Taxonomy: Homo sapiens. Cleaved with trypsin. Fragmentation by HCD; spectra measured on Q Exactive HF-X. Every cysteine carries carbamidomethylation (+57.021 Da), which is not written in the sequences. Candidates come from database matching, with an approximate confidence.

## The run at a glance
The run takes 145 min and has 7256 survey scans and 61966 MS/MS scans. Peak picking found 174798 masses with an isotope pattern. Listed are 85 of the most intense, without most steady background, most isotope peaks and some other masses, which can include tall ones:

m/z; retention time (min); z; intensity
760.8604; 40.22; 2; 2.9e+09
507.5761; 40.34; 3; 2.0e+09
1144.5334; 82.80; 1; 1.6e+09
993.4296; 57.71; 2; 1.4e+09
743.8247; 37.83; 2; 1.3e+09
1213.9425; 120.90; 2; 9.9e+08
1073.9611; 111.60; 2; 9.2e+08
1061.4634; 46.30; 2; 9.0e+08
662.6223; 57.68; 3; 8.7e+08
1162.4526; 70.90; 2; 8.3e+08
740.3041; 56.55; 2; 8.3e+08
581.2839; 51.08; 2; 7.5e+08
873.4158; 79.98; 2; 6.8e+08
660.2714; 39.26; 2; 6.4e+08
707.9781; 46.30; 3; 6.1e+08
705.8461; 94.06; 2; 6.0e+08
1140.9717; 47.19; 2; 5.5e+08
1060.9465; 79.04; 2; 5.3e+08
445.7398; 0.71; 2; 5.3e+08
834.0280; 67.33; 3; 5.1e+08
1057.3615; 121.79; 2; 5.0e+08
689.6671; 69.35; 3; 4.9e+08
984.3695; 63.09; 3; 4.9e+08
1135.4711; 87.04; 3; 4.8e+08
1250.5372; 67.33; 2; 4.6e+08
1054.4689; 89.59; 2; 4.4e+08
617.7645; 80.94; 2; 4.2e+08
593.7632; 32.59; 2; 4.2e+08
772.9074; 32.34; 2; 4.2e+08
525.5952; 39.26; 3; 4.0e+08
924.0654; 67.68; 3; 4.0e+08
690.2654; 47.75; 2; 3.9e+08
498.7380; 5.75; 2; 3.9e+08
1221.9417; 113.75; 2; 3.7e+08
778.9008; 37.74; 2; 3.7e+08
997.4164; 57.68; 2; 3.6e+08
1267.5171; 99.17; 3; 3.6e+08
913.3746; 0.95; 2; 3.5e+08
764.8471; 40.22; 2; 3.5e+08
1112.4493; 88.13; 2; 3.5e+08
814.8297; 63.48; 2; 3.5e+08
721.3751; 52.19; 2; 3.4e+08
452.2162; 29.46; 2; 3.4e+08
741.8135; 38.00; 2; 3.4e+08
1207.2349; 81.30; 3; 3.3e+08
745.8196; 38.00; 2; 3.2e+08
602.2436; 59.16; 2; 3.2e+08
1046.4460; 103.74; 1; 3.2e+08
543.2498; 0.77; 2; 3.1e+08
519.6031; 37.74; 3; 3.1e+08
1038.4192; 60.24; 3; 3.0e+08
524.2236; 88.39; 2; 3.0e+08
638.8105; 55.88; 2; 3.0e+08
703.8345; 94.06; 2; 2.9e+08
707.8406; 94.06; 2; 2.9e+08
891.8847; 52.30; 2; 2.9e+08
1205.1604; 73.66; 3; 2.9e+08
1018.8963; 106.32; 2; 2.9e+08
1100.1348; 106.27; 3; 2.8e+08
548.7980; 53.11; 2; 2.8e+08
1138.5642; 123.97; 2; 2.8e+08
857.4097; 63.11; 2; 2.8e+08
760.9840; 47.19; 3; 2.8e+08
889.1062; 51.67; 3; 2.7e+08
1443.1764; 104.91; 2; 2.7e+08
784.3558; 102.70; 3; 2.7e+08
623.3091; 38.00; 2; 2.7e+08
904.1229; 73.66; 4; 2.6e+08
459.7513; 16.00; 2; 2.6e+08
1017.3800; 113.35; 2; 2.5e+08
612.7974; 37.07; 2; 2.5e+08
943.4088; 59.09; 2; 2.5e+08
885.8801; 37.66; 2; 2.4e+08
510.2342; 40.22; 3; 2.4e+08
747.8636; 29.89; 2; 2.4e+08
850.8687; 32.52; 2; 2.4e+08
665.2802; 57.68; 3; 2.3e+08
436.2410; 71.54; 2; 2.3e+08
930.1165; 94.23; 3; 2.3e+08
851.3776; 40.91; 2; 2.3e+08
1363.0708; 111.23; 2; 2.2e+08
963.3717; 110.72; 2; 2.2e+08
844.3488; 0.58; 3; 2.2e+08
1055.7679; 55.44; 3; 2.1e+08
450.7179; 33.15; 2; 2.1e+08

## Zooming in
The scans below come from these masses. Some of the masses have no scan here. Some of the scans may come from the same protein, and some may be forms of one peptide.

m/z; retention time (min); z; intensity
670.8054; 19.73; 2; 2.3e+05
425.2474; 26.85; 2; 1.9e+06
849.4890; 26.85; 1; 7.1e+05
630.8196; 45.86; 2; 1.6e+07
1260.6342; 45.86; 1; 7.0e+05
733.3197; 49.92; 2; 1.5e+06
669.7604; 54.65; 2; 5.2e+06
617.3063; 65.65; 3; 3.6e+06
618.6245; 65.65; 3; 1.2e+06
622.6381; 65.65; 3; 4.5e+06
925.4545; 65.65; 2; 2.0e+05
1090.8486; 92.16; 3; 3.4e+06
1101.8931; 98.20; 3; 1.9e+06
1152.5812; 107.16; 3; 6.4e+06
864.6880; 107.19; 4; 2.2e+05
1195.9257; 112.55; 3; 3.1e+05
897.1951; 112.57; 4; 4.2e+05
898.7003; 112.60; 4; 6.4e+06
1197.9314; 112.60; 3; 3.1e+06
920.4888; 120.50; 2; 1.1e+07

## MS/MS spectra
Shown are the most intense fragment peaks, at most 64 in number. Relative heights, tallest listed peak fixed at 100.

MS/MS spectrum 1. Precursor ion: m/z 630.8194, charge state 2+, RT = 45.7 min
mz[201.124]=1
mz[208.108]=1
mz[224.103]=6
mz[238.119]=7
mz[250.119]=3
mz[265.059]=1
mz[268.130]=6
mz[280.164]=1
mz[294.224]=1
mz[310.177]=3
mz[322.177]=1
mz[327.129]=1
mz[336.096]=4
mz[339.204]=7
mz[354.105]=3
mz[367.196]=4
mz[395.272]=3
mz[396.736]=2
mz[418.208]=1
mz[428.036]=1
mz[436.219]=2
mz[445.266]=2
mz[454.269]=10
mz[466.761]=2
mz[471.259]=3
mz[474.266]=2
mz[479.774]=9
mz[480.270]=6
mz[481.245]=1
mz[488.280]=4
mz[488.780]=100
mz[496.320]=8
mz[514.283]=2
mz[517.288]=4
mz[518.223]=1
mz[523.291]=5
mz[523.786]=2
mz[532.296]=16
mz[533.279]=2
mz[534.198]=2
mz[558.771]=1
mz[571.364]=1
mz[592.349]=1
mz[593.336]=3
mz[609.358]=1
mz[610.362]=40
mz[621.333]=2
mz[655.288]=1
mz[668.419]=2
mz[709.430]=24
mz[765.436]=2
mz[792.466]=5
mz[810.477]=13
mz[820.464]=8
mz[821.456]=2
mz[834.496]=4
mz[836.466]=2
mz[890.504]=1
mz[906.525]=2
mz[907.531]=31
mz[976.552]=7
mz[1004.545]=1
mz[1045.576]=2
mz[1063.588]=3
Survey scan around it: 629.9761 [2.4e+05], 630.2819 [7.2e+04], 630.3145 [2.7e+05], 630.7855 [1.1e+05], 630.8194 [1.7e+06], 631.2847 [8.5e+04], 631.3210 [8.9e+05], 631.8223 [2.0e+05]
Putative peptide: VSS(ph)PTVNTTLR(+6)
Match probability: 98%
From: Kinesin light chain 4 (KLC4, Q9NSK0)
Ions assigned: y9-98^2 488.780; y5 610.362; y8 907.531; y6 709.430; y10-98^2 532.296; y7 810.477; y8^2 454.269; y4 496.320; y9-98 976.552; y7-18 792.466; b3-18 336.096; y10-98 1063.588; y3 395.272; y5-17 593.336; b3 354.105; y8-18^2 445.266; y7-18^2 396.736; b5-18 534.198; y5-18 592.349; int(TV) 201.124; y2 294.224; y8-17 890.504; int(S(ph)P) 265.059

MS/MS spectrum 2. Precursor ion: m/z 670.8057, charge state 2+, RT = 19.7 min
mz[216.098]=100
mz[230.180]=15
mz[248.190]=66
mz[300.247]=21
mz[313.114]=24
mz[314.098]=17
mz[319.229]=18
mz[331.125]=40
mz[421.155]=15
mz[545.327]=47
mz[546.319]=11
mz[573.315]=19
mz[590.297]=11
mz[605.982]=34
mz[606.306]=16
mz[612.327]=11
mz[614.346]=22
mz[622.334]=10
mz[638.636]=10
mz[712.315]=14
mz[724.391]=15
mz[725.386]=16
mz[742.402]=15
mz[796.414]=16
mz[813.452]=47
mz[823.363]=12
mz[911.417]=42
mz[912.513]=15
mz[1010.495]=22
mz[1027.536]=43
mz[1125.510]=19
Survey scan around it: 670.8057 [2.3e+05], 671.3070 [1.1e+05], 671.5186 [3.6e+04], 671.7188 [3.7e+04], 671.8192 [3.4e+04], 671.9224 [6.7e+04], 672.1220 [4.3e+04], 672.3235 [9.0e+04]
Putative peptide: NTDVAQS(ph)PEAPK(+4)
Match probability: 99%
From: Ribosome-binding protein 1 (RRBP1, Q9P2E9)
Ions assigned: b2 216.098; y2 248.190; y5 545.327; y10-98 1027.536; y8 911.417; b3 331.125; b3-18 313.114; y9 1010.495; y6-98 614.346; y10 1125.510; y3 319.229; b3-17 314.098; y9-98 912.513; y2-18 230.180; y7-98 742.402; y6 712.315; y7-17 823.363

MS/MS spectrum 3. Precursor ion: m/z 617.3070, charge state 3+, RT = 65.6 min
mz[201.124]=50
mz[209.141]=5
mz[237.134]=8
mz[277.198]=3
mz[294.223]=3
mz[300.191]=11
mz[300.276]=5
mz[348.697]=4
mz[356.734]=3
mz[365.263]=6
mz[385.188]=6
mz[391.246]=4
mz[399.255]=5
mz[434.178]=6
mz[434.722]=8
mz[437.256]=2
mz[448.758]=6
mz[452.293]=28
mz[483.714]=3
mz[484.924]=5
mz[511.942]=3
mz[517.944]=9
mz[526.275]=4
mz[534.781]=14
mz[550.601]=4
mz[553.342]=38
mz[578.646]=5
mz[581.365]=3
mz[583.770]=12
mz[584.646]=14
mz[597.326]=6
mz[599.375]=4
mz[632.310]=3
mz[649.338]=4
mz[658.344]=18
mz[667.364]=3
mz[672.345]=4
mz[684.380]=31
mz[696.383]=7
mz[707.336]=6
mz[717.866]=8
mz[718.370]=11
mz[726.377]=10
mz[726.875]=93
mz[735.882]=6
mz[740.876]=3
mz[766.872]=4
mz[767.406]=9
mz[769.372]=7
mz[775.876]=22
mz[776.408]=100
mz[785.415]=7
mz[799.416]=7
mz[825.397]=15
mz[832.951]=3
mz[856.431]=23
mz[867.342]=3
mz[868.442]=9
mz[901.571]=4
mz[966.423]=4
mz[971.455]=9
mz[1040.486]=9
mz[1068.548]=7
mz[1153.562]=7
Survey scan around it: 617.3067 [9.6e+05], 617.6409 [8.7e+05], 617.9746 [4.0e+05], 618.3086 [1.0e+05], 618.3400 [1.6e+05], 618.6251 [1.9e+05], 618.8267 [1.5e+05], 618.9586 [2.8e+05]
Putative peptide: SLVHR(+6)LS(ph)DGDMTSALR(+6)
Match probability: 99%
From: ATR-interacting protein (ATRIP, Q8WXE1)
Ions assigned: y14-98^2 776.408; y13-98^2 726.875; b2 201.124; y5 553.342; y6 684.380; y4 452.293; y8 856.431; y13^2 775.876; y12-98^2 658.344; y14^2 825.397; prec-98^3 584.646; b10-98^2 534.781; b10^2 583.770; b3 300.191; y10-98 1040.486; y9 971.455; int(VH) 237.134; b10-98 1068.548; y11-98 1153.562; y7 799.416; y12^2 707.336; b8-98^2 448.758; y3 365.263; int(VHR(+6)) 399.255; int(VH-28) 209.141; y14^3 550.601; b7-98^2 391.246; b5 599.375; y13-18^2 766.872; b5-18 581.365; y2 294.223; y2-17 277.198; y6-17 667.364; b6^2 356.734; y15-98^2 832.951; b4 437.256

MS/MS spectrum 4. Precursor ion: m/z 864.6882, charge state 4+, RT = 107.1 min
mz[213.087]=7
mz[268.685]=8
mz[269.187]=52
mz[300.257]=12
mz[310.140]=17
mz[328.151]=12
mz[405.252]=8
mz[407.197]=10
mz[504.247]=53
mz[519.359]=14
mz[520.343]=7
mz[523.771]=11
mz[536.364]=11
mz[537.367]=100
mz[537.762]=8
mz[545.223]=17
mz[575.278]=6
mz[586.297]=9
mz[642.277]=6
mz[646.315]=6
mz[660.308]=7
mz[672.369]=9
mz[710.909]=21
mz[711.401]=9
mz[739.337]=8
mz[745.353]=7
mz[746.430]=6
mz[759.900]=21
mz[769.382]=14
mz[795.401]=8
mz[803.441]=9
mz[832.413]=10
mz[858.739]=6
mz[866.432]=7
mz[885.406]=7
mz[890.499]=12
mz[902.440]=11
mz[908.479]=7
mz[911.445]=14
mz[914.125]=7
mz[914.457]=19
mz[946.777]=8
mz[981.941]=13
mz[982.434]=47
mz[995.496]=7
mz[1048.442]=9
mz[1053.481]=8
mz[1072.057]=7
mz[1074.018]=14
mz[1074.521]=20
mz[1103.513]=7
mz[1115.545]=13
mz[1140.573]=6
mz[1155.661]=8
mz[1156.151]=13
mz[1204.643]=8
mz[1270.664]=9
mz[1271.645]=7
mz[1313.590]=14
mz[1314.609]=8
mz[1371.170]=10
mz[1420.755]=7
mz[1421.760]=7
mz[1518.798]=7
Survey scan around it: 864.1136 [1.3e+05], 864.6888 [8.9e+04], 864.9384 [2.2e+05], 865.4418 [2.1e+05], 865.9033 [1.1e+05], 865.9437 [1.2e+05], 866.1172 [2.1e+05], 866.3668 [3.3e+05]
Putative peptide: QDAETPPPPDPPAPETLLAPPPLPST(ph)PDPPR(+6)R(+6)
Match probability: 60%
Runners-up: QDAETPPPPDPPAPETLLAPPPLPS(ph)TPDPPR(+6)R(+6) 30%
From: Proline and serine-rich protein 2 (PROSER2, Q86WR7)
Ions assigned under the best match: y4 537.367; int(PPPPD) 504.247; y4^2 269.187; y13-98^2 710.909; y13^2 759.900; b5 545.223; int(PPD) 310.140; y4-18 519.359; b13 1313.590; int(ETP) 328.151; int(PPPD) 407.197; y22^3 803.441; b10 1048.442; y22^2 1204.643; int(PPPL) 405.252; y22-98^2 1155.661; b7 739.337; y14^2 795.401; y13 1518.798; y12 1421.760; y19^2 1072.057; y4-17 520.343; b6 642.277; y14-98^2 746.430

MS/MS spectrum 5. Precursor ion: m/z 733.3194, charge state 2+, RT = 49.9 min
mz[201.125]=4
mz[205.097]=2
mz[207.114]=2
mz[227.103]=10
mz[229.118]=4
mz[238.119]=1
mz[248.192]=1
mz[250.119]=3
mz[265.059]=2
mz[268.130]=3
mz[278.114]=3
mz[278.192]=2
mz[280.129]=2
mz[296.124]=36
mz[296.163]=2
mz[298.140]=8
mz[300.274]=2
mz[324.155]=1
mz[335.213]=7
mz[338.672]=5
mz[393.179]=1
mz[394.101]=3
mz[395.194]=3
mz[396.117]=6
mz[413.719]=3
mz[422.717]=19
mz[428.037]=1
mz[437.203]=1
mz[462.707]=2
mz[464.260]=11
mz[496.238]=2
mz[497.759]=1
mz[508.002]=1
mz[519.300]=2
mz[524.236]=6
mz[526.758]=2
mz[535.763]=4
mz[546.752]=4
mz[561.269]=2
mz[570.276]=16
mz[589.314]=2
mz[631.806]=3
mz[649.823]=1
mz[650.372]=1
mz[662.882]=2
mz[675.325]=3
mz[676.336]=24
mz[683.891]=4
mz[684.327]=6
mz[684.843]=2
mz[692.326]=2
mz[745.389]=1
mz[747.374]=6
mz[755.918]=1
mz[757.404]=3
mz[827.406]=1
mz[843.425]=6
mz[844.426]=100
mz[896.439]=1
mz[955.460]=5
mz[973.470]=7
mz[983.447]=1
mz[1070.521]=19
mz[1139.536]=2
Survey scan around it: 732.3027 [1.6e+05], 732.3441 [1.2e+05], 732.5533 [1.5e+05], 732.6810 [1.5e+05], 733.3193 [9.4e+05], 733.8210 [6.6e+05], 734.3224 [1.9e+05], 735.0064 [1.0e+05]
Putative peptide: DLS(ph)PEPAPDEGPR(+6)
Match probability: 99%
From: Bromo adjacent homology domain-containing 1 protein (BAHD1, Q8TBE0)
Ions assigned: y8 844.426; y6 676.336; y10 1070.521; y8^2 422.717; y11-98^2 570.276; y4 464.260; int(PE) 227.103; b3-98 298.140; y3 335.213; y9 973.470; b3 396.117; b5-98 524.236; prec-98^2 684.327; y7 747.374; y6^2 338.672; y9-18 955.460; y10^2 535.763; a2 201.125; b2 229.118; b4-98 395.194; int(S(ph)PE) 394.101; int(S(ph)P) 265.059; b7-98 692.326; y11-98 1139.536; y10-18^2 526.758; y5-18 561.269; y2 278.192; int(PEP) 324.155; y8-17 827.406

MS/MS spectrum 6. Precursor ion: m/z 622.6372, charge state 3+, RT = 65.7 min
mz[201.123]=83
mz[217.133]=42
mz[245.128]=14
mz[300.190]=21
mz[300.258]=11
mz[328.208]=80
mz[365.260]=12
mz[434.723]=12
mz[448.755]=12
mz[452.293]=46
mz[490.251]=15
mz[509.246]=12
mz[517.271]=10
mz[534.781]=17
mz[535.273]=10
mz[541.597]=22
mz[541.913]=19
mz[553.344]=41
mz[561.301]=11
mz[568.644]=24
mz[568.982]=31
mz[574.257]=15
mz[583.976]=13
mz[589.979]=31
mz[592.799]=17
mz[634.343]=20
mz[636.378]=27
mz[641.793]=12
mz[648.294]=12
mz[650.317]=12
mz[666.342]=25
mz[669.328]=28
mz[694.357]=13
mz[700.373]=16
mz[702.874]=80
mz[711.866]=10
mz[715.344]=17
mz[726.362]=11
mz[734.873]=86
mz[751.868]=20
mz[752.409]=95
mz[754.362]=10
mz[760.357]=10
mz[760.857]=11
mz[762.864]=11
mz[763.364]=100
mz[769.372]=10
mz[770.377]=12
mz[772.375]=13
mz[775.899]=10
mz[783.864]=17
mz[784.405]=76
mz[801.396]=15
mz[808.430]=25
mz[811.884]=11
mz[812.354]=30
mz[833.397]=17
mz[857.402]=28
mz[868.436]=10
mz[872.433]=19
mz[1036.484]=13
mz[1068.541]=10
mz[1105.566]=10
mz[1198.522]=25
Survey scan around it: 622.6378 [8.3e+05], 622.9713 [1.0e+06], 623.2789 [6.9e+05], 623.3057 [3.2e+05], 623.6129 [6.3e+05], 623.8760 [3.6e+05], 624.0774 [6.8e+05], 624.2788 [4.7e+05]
Relative to scan 3, this peptide measures about 15.99 Da heavier. The peaks in common include that scan's b2, b3, y3, y4 and y5. Moved by the same mass, divided by the ion's charge: that scan's y6 to 700.373, y8 to 872.433, y12^2 to 715.344, y13^2 to 783.864, y14^2 to 833.397.
Putative peptide: SLVHR(+6)LS(ph)DGDM(ox)TSALR(+6)
Match probability: 99%
From: ATR-interacting protein (ATRIP, Q8WXE1)
Ions assigned: y13-98^2 734.873; b2 201.123; y14-98^2 784.405; y4 452.293; y5 553.344; prec-98^3 589.979; y6-64 636.378; y12-98^2 666.342; y8-64 808.430; b3 300.190; y13-64^2 751.868; y8 872.433; b10-98^2 534.781; y13^2 783.864; y14^2 833.397; y12^2 715.344; y6 700.373; y14-64^2 801.396; y3 365.260; b11-18^2 648.294; b8-98^2 448.755; b10-98 1068.541

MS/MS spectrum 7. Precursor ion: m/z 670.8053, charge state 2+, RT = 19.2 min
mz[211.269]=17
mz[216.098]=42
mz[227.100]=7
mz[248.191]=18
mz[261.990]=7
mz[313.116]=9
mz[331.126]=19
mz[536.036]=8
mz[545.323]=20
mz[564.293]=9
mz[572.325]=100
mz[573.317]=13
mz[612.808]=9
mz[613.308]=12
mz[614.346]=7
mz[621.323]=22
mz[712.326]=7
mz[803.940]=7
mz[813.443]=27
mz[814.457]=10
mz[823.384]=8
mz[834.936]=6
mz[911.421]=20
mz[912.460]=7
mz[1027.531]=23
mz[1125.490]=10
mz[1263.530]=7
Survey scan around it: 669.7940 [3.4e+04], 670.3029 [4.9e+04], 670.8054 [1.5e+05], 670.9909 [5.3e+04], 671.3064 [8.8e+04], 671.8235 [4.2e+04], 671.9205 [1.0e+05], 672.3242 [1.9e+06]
Same precursor as scan 2. Recurring here: that scan's b2, b3, y2, y5, y6 and y8.
Putative peptide: NTDVAQS(ph)PEAPK(+4)
Match probability: 99%
From: Ribosome-binding protein 1 (RRBP1, Q9P2E9)
Ions assigned: b2 216.098; y8-98 813.443; y10-98 1027.531; y5 545.323; y8 911.421; b3 331.126; y2 248.191; b3-18 313.116; y6 712.326; y6-98 614.346

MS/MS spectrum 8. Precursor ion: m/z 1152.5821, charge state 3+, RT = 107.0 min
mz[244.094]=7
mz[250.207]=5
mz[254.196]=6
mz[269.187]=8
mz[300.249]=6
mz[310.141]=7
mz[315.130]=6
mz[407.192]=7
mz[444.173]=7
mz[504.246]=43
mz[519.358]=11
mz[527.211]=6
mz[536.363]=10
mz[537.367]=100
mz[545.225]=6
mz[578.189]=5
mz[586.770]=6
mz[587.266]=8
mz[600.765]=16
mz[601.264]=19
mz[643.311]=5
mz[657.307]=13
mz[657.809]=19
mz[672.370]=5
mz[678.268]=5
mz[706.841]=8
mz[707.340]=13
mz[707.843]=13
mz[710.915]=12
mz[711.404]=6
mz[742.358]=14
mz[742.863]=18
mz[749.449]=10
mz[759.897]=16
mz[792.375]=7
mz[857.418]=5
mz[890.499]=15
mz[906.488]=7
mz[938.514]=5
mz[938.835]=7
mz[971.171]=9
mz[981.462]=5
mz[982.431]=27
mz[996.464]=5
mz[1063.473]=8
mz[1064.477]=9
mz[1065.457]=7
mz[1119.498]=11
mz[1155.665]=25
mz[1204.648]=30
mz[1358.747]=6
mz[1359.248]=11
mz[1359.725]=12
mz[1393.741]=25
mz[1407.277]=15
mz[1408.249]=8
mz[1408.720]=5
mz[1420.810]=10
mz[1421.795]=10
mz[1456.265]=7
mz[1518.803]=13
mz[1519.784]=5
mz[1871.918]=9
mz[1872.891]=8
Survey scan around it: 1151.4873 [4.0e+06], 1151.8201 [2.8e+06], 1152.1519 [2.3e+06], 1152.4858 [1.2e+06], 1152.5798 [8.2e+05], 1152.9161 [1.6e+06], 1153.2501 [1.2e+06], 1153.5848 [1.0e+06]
Putative peptide: QDAETPPPPDPPAPETLLAPPPLPST(ph)PDPPR(+6)R(+6)
Match probability: 65%
Runners-up: QDAETPPPPDPPAPETLLAPPPLPS(ph)TPDPPR(+6)R(+6) 25%
From: Proline and serine-rich protein 2 (PROSER2, Q86WR7)
Ions assigned under the best match: y4 537.367; int(PPPPD) 504.246; y22^2 1204.648; y22-98^2 1155.665; y13^2 759.897; y27-98^2 1407.277; y13 1518.803; y13-98^2 710.915; y26-98^2 iso1 1359.248; y4-18 519.358; y13-98 1420.810; y6 749.449; y4^2 269.187; int(PPD) 310.141; int(PPPD) 407.192; y27^2 1456.265; b4 444.173; b2 244.094; y26-98^2 1358.747; b3 315.130; b5 545.225; b5-18 527.211; int(PST(ph)PD) 578.189

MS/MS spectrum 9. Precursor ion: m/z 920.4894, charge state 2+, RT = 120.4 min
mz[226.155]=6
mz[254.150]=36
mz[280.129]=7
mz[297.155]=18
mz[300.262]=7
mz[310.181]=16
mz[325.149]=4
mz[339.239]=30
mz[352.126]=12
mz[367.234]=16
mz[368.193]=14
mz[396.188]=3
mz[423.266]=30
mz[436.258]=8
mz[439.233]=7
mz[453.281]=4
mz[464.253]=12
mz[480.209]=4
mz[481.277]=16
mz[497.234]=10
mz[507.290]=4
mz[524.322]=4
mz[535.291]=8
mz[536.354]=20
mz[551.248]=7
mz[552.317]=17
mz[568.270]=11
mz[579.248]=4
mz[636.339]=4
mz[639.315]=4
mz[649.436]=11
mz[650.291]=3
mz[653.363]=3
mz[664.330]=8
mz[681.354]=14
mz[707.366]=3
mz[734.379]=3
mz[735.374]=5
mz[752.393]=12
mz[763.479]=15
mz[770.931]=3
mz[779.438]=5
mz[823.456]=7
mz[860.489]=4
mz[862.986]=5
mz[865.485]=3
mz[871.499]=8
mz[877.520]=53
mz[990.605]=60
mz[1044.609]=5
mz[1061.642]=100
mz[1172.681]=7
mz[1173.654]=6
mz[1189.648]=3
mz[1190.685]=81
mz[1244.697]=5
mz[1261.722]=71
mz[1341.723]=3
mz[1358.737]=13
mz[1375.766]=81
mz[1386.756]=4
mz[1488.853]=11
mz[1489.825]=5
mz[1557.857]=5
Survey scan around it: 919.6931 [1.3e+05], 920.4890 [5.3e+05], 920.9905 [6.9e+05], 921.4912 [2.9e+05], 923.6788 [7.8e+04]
Putative peptide: LAS(ph)LNAEALNNLLLER(+6)
Match probability: 99%
From: Bromo adjacent homology domain-containing 1 protein (BAHD1, Q8TBE0)
Ions assigned: y9 1061.642; y12 1375.766; y10 1190.685; y11 1261.722; y8 990.605; y7 877.520; b3-98 254.150; y3 423.266; y4 536.354; b6-98 552.317; b4-98 367.234; b5-98 481.277; y2 310.181; y6 763.479; b7-98 681.354; y12-17 1358.737; b8-98 752.393; b3 352.126; y5 649.436; y13 1488.853; prec-98^2 871.499; y10-18 1172.681; y10-17 1173.654; y14-98^2 779.438; y9-17 1044.609; y11-17 1244.697; y14-98 1557.857; y7-17 860.489; b5 579.248; b9-98 865.485; b6 650.291

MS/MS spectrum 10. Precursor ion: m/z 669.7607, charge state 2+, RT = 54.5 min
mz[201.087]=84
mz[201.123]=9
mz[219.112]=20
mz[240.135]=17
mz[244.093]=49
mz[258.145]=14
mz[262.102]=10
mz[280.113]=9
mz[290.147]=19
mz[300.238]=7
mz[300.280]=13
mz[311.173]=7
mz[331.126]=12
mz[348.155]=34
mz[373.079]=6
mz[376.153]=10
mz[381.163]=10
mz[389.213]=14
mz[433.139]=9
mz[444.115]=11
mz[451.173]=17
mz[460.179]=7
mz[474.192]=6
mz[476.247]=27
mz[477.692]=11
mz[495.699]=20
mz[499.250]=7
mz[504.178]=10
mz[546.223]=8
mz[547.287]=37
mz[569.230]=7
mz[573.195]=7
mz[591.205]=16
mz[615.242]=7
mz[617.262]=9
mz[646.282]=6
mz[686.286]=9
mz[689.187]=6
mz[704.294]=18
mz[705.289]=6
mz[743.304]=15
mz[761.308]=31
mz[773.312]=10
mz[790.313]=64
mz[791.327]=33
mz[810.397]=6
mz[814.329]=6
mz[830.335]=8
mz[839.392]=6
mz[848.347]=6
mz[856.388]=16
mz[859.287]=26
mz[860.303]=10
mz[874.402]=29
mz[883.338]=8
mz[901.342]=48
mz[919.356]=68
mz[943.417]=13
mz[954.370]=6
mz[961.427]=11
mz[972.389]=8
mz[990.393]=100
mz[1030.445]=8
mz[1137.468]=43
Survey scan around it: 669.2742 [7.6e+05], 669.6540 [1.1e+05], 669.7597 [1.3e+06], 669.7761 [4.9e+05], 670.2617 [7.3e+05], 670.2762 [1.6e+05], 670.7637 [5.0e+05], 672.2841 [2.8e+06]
Putative peptide: GLSAST(ph)M(ox)DLSSSS
Match probability: 45%
Runners-up: GLSAS(ph)TM(ox)DLSSSS 40%; GLS(ph)ASTM(ox)DLSSSS 15%
From: Kinesin light chain 4 (KLC4, Q9NSK0)
Ions assigned under the best match: b8-98 761.308; b9-98 874.402; b8 859.287; b3-18 240.135; b3 258.145; b10-98 961.427; y3-18 262.102; y3 280.113; b9 972.389; b6-98 499.250; b4-18 311.173; b9-18 954.370; b7-98 646.282

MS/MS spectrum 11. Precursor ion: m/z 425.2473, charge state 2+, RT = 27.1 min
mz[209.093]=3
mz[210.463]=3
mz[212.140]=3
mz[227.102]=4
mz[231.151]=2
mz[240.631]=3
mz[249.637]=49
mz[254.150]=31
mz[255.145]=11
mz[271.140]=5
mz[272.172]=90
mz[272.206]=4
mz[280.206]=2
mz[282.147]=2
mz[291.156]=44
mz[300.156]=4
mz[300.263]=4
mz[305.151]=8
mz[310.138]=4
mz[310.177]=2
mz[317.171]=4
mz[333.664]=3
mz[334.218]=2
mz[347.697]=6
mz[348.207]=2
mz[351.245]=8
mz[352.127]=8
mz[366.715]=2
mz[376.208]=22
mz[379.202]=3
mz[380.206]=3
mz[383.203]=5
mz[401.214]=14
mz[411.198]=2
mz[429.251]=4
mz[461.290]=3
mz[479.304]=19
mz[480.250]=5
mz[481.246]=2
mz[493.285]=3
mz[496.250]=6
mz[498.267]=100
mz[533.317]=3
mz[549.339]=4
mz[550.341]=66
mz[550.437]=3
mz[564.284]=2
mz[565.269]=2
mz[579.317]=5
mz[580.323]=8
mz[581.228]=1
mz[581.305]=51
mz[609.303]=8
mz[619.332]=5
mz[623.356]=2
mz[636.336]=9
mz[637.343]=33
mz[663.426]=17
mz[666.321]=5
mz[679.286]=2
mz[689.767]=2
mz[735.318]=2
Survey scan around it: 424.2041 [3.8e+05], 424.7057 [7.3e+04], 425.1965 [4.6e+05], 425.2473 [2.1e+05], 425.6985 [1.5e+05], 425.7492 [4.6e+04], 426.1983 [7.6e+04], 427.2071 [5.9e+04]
Putative peptide: DAIAQAVR(+6)
Match probability: 99%
From: Transketolase (TKT, P29401)
Ions assigned: y5 550.341; y4 479.304; y6 663.426; y3 351.245; b3 300.156; y5-17 533.317; y4-18 461.290; b3-18 282.147; y3-17 334.218; y2 280.206

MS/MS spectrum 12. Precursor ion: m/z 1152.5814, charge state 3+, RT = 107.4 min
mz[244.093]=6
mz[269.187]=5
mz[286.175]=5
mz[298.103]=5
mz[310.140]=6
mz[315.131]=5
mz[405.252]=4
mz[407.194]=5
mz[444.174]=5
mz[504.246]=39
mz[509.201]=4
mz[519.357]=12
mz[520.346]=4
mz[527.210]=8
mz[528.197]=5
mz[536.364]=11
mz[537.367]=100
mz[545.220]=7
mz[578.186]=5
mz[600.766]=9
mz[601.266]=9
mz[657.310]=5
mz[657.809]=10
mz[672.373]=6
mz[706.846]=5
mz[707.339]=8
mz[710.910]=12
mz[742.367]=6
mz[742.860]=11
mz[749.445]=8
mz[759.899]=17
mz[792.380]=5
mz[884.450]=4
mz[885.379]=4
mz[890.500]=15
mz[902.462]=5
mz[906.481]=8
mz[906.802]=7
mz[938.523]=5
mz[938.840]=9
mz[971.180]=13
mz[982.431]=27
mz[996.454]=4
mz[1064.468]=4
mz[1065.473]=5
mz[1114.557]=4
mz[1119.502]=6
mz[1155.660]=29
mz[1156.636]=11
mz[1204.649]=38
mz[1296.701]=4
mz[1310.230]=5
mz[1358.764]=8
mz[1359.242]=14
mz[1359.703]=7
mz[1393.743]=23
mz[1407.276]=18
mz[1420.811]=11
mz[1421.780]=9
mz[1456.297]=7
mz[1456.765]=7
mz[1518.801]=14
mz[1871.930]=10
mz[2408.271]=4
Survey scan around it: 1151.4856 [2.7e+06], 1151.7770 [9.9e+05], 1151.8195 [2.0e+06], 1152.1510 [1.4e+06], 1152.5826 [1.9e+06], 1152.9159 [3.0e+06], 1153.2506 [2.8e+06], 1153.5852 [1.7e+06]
Putative peptide: QDAETPPPPDPPAPETLLAPPPLPST(ph)PDPPR(+6)R(+6)
Match probability: 65%
Runners-up: QDAETPPPPDPPAPETLLAPPPLPS(ph)TPDPPR(+6)R(+6) 25%
From: Proline and serine-rich protein 2 (PROSER2, Q86WR7)
Ions assigned under the best match: y4 537.367; int(PPPPD) 504.246; y22^2 1204.649; y22-98^2 1155.660; y27-98^2 1407.276; y13^2 759.899; y13 1518.801; y13-98^2 710.910; y4-18 519.357; y13-98 1420.811; y26-98^2 1358.764; b5-18 527.210; y6 749.445; b5 545.220; int(PPD) 310.140; b2 244.093; y4^2 269.187; int(PPPD) 407.194; b5-17 528.197; y25-98^2 1310.230; b4 444.174; int(PST(ph)PD) 578.186; b3 315.131; b3-17 298.103; y9 1114.557; y22 2408.271; int(PPPL) 405.252; y4-17 520.346

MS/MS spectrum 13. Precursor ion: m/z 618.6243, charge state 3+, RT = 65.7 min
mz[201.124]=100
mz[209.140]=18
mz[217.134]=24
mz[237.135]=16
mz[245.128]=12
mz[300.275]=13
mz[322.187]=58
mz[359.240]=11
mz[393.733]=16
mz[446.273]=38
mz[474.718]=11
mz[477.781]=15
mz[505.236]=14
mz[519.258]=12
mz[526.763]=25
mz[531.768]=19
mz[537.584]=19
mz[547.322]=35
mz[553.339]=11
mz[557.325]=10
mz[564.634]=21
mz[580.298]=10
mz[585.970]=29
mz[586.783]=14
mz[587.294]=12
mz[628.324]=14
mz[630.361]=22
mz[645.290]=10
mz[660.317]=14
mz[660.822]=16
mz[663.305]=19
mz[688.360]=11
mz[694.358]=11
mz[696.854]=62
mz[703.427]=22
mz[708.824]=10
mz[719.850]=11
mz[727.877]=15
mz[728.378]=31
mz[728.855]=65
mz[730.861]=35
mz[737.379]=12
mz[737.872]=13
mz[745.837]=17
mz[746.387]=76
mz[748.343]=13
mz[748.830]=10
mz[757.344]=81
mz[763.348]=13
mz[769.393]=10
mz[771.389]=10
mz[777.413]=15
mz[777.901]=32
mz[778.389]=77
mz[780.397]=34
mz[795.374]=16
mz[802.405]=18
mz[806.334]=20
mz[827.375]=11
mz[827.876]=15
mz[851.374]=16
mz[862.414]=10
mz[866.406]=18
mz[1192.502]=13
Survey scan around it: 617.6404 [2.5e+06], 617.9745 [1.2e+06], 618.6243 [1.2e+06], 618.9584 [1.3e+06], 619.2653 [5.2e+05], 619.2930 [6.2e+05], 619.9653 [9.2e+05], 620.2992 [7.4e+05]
Putative peptide: SLVHRLS(ph)DGDM(ox)TSALR
Match probability: 99%
From: ATR-interacting protein (ATRIP, Q8WXE1)
Ions assigned: b2 201.124; y14-98^2 778.389; y13-98^2 728.855; y4 446.273; y5 547.322; prec-98^3 585.970; y6-64 630.361; b10-98^2 531.768; y8 866.406; y8-64 802.405; y12-98^2 iso1 660.822; y14-64^2 795.374; y14^2 iso1 827.876; y12-98^2 660.317; y6 694.358; y3 359.240; y14^2 827.375

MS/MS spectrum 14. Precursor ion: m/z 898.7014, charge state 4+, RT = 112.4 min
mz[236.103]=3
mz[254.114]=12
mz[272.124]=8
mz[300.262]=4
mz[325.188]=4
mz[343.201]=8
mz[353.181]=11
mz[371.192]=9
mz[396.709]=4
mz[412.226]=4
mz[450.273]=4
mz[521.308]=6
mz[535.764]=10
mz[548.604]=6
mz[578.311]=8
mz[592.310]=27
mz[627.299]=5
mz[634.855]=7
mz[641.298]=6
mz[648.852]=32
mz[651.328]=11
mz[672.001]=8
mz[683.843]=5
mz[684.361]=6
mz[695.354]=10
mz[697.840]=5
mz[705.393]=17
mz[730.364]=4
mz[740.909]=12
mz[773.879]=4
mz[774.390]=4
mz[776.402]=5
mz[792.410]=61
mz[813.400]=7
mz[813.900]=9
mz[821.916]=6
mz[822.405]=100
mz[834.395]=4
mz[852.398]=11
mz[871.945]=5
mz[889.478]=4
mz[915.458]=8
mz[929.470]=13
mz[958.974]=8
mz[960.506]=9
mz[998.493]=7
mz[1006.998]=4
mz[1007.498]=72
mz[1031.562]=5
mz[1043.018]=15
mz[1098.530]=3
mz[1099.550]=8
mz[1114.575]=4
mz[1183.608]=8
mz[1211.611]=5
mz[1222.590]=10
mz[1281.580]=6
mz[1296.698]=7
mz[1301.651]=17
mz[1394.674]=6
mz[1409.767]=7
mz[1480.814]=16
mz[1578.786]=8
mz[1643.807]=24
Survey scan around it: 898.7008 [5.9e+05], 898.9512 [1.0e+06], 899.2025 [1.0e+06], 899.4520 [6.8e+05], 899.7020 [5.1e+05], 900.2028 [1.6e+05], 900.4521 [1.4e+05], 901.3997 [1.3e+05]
Putative peptide: LS(ph)PVAAPHEEGLLLAPSSVPSGTPFQHPPWGSSR(+6)
Match probability: 99%
From: Bromo adjacent homology domain-containing 1 protein (BAHD1, Q8TBE0)
Ions assigned: y15^2 822.405; y19^2 1007.498; y7 792.410; b13-98^2 648.852; b12-98^2 592.310; y15 1643.807; y11 1301.651; b14-98^2 705.393; b15-98 1480.814; y20^2 1043.018; y8 929.470; int(PSS-18) 254.114; b15-98^2 740.909; y9^3 353.181; y11^2 651.328; y6 695.354; b11-98^2 535.764; y15-17^2 813.900; int(PSSV) 371.192; y19^3 672.001; int(PSS) 272.124; y21^2 1099.550; b15 1578.786; b12-98 1183.608; y17^2 915.458; y18^2 958.974; b13-98 1296.698; y15-18^2 813.400; y19-18^2 998.493; b12 1281.580; b13 1394.674; y15^3 548.604; b6-98 521.308; b12^2 641.298; y16^2 871.945; b13^2 697.840; b5-98 450.273; y14^2 773.879; y7^2 396.709; y13^2 730.364; y4 412.226

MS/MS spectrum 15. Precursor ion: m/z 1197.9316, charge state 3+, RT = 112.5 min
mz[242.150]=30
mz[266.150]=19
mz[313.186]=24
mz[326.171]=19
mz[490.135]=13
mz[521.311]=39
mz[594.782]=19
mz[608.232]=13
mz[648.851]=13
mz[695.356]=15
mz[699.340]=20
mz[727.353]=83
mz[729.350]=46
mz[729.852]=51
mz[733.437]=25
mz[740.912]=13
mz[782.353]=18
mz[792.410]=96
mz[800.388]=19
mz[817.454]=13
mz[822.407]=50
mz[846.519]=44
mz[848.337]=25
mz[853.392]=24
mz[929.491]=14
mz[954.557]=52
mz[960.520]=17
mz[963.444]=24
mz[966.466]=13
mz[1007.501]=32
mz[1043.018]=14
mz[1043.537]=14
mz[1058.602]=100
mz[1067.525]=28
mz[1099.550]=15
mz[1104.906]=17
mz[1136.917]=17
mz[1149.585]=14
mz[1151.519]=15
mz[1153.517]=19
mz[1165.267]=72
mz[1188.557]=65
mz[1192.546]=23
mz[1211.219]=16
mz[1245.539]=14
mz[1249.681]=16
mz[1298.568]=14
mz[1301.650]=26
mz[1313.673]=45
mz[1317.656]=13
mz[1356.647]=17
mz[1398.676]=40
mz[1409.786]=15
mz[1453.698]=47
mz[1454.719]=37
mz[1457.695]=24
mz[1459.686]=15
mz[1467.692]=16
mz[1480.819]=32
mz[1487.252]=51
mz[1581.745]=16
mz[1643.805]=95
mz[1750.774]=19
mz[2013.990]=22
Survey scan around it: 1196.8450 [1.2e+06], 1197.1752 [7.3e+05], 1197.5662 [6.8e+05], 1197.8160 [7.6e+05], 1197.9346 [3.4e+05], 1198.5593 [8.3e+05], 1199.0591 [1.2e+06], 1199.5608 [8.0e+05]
The same neutral mass as scan 14, at another charge and at about the same time. Recurring here: that scan's y6, y7, y11, y15, y15^2, y19^2, y20^2 and y21^2.
Putative peptide: LS(ph)PVAAPHEEGLLLAPSSVPSGTPFQHPPWGSSR(+6)
Match probability: 90%
From: Bromo adjacent homology domain-containing 1 protein (BAHD1, Q8TBE0)
Ions assigned: y7 792.410; y15 1643.805; prec-98^3 1165.267; y28^2 1487.252; y15^2 822.407; b6-98 521.311; y19^2 1007.501; b15-98 1480.819; int(VAA) 242.150; y11 1301.650; b8 853.392; y19 2013.990; b14-98 1409.786; y6 695.356; y21^2 1099.550; y20^2 1043.018; b13-98^2 648.851; b15-98^2 740.912

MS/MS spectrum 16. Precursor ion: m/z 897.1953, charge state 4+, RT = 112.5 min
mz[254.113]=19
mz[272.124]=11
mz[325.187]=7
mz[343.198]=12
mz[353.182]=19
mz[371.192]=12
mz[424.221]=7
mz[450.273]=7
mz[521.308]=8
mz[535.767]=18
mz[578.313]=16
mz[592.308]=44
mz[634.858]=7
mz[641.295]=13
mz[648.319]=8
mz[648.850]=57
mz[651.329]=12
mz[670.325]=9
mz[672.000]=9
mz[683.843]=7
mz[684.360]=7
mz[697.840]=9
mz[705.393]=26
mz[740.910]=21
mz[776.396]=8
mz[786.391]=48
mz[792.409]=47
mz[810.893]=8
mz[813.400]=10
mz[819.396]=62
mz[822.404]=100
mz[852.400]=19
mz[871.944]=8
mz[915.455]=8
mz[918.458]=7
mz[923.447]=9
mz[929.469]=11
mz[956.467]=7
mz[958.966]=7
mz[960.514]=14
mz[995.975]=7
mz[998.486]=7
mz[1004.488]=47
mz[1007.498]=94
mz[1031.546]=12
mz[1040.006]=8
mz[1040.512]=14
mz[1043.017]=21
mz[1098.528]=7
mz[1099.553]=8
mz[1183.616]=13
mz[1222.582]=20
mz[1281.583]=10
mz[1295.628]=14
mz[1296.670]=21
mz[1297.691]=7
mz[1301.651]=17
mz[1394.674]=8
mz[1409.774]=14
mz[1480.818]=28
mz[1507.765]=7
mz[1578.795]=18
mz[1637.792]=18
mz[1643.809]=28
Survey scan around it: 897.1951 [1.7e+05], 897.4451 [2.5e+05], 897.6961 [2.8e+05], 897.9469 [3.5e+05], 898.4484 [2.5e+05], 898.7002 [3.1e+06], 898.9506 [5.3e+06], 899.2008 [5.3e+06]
Against scan 15, the neutral mass is about 6.02 Da lighter. Shifted by that mass, divided by the ion's charge: scan 15's y7 to 786.391, y11 to 1295.628, y15 to 1637.792, y15^2 to 819.396, y19^2 to 1004.488.
Putative peptide: LS(ph)PVAAPHEEGLLLAPSSVPSGTPFQHPPWGSSR
Match probability: 90%
From: Bromo adjacent homology domain-containing 1 protein (BAHD1, Q8TBE0)
Ions assigned: y15^2 819.396; b13-98^2 648.850; y7 786.391; y19^2 1004.488; b12-98^2 592.308; b15-98 1480.818; b14-98^2 705.393; b15-98^2 740.910; int(PSS-18) 254.113; b11-98^2 535.767; y15 1637.792; b15 1578.795; y20^2 iso1 1040.512; b14-98 1409.774; y11 1295.628; b12-98 1183.616; b12^2 641.295; int(PSSV) 371.192; int(PSS) 272.124; b12 1281.583; b13^2 697.840; y8 923.447; y20^2 1040.006; b6-98 521.308; b13 1394.674; y11^2 648.319; y19-17^2 995.975; b14 1507.765; b5-98 450.273

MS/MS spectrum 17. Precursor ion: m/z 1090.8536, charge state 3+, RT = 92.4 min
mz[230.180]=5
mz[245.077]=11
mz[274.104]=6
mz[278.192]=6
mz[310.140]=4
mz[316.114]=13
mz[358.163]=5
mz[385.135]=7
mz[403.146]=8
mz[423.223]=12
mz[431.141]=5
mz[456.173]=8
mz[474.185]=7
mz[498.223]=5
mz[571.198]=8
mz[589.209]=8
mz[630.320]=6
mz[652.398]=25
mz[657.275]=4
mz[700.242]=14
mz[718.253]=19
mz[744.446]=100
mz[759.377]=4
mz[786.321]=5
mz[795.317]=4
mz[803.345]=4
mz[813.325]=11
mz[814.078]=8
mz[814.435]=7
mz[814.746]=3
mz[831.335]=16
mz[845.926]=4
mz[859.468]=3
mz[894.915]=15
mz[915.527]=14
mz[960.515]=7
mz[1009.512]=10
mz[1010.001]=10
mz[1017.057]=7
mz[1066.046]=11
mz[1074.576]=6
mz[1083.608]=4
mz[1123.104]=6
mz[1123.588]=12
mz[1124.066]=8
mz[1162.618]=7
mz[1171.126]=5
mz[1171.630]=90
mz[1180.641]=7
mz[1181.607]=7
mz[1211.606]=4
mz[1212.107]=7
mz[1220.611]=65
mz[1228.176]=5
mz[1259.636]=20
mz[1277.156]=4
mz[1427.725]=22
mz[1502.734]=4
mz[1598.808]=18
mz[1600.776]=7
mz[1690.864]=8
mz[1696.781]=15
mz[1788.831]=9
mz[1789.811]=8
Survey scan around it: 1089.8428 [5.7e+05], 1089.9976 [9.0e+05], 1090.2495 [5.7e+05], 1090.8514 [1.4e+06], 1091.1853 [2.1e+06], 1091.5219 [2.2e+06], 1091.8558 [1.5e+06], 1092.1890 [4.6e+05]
Putative peptide: SADEADELPPDLPK(+4)PPS(ph)PAPSSEDPGLAQPR(+6)
Match probability: 99%
From: Bromo adjacent homology domain-containing 1 protein (BAHD1, Q8TBE0)
Ions assigned: y7 744.446; y23-98^2 1171.630; y23^2 1220.611; int(PPDLPK(+4)) 652.398; y14 1427.725; y12 1259.636; b7 718.253; b8 831.335; y17^2 894.915; b7-18 700.242; int(ADE) 316.114; int(LPPD) 423.223; int(DE) 245.077; y20^2 1066.046; b8-18 813.325; y19^2 1009.512; y17 1788.831; b5-18 456.173; b6-18 571.198; y17-98 1690.864; b4 403.146; b6 589.209; b5 474.185; b4-18 385.135; y20-98^2 1017.057; y19-98^2 960.515; y23-17^2 1212.107; y21-98^2 1074.576; y22-98^2 1123.104; b3 274.104; y2 278.192; y12^2 630.320; int(DEAD) 431.141; int(PK(+4)) 230.180; y24-98^2 1228.176; int(DEL) 358.163; y17-98^2 845.926; y23-18^2 1211.606; a8 803.345; int(PPD) 310.140; y24^2 1277.156; y8 859.468

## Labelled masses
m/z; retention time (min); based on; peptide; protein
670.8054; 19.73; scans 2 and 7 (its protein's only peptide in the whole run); NTDVAQS(ph)PEAPK(+4); RRBP1 (rests on one peptide)
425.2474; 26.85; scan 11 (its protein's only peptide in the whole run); DAIAQAVR(+6); TKT (rests on one peptide)
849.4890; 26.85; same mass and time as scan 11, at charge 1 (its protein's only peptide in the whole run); DAIAQAVR(+6); TKT (rests on one peptide)
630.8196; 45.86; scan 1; VSS(ph)PTVNTTLR(+6); KLC4
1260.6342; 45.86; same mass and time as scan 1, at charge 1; VSS(ph)PTVNTTLR(+6); KLC4
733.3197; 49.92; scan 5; DLS(ph)PEPAPDEGPR(+6); BAHD1
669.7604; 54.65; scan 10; GLSAST(ph)M(ox)DLSSSS (site uncertain); KLC4
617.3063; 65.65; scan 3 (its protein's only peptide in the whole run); SLVHR(+6)LS(ph)DGDMTSALR(+6); ATRIP (rests on one peptide)
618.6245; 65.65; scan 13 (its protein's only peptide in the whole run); SLVHRLS(ph)DGDM(ox)TSALR; ATRIP (rests on one peptide)
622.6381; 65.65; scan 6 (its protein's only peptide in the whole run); SLVHR(+6)LS(ph)DGDM(ox)TSALR(+6); ATRIP (rests on one peptide)
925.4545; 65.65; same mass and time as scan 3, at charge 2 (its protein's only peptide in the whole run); SLVHR(+6)LS(ph)DGDMTSALR(+6); ATRIP (rests on one peptide)
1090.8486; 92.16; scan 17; SADEADELPPDLPK(+4)PPS(ph)PAPSSEDPGLAQPR(+6); BAHD1
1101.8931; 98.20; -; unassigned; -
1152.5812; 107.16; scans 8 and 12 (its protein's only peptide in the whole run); QDAETPPPPDPPAPETLLAPPPLPST(ph)PDPPR(+6)R(+6) (site uncertain); PROSER2 (rests on one peptide)
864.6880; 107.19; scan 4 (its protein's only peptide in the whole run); QDAETPPPPDPPAPETLLAPPPLPST(ph)PDPPR(+6)R(+6) (site uncertain); PROSER2 (rests on one peptide)
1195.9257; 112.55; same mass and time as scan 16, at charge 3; LS(ph)PVAAPHEEGLLLAPSSVPSGTPFQHPPWGSSR; BAHD1
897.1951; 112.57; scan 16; LS(ph)PVAAPHEEGLLLAPSSVPSGTPFQHPPWGSSR; BAHD1
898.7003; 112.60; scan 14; LS(ph)PVAAPHEEGLLLAPSSVPSGTPFQHPPWGSSR(+6); BAHD1
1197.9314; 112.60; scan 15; LS(ph)PVAAPHEEGLLLAPSSVPSGTPFQHPPWGSSR(+6); BAHD1
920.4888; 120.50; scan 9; LAS(ph)LNAEALNNLLLER(+6); BAHD1

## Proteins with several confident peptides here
- Scans 1 and 10: 2 peptides of Kinesin light chain 4 (KLC4, Q9NSK0). These scans cover residues 458-468 and 607-619 of its 619 residues.
- Scans 5, 9, 14, 15, 16 and 17: 4 peptides of Bromo adjacent homology domain-containing 1 protein (BAHD1, Q8TBE0). These scans cover residues 85-115, 119-134, 182-194 and 404-437 of its 780 residues.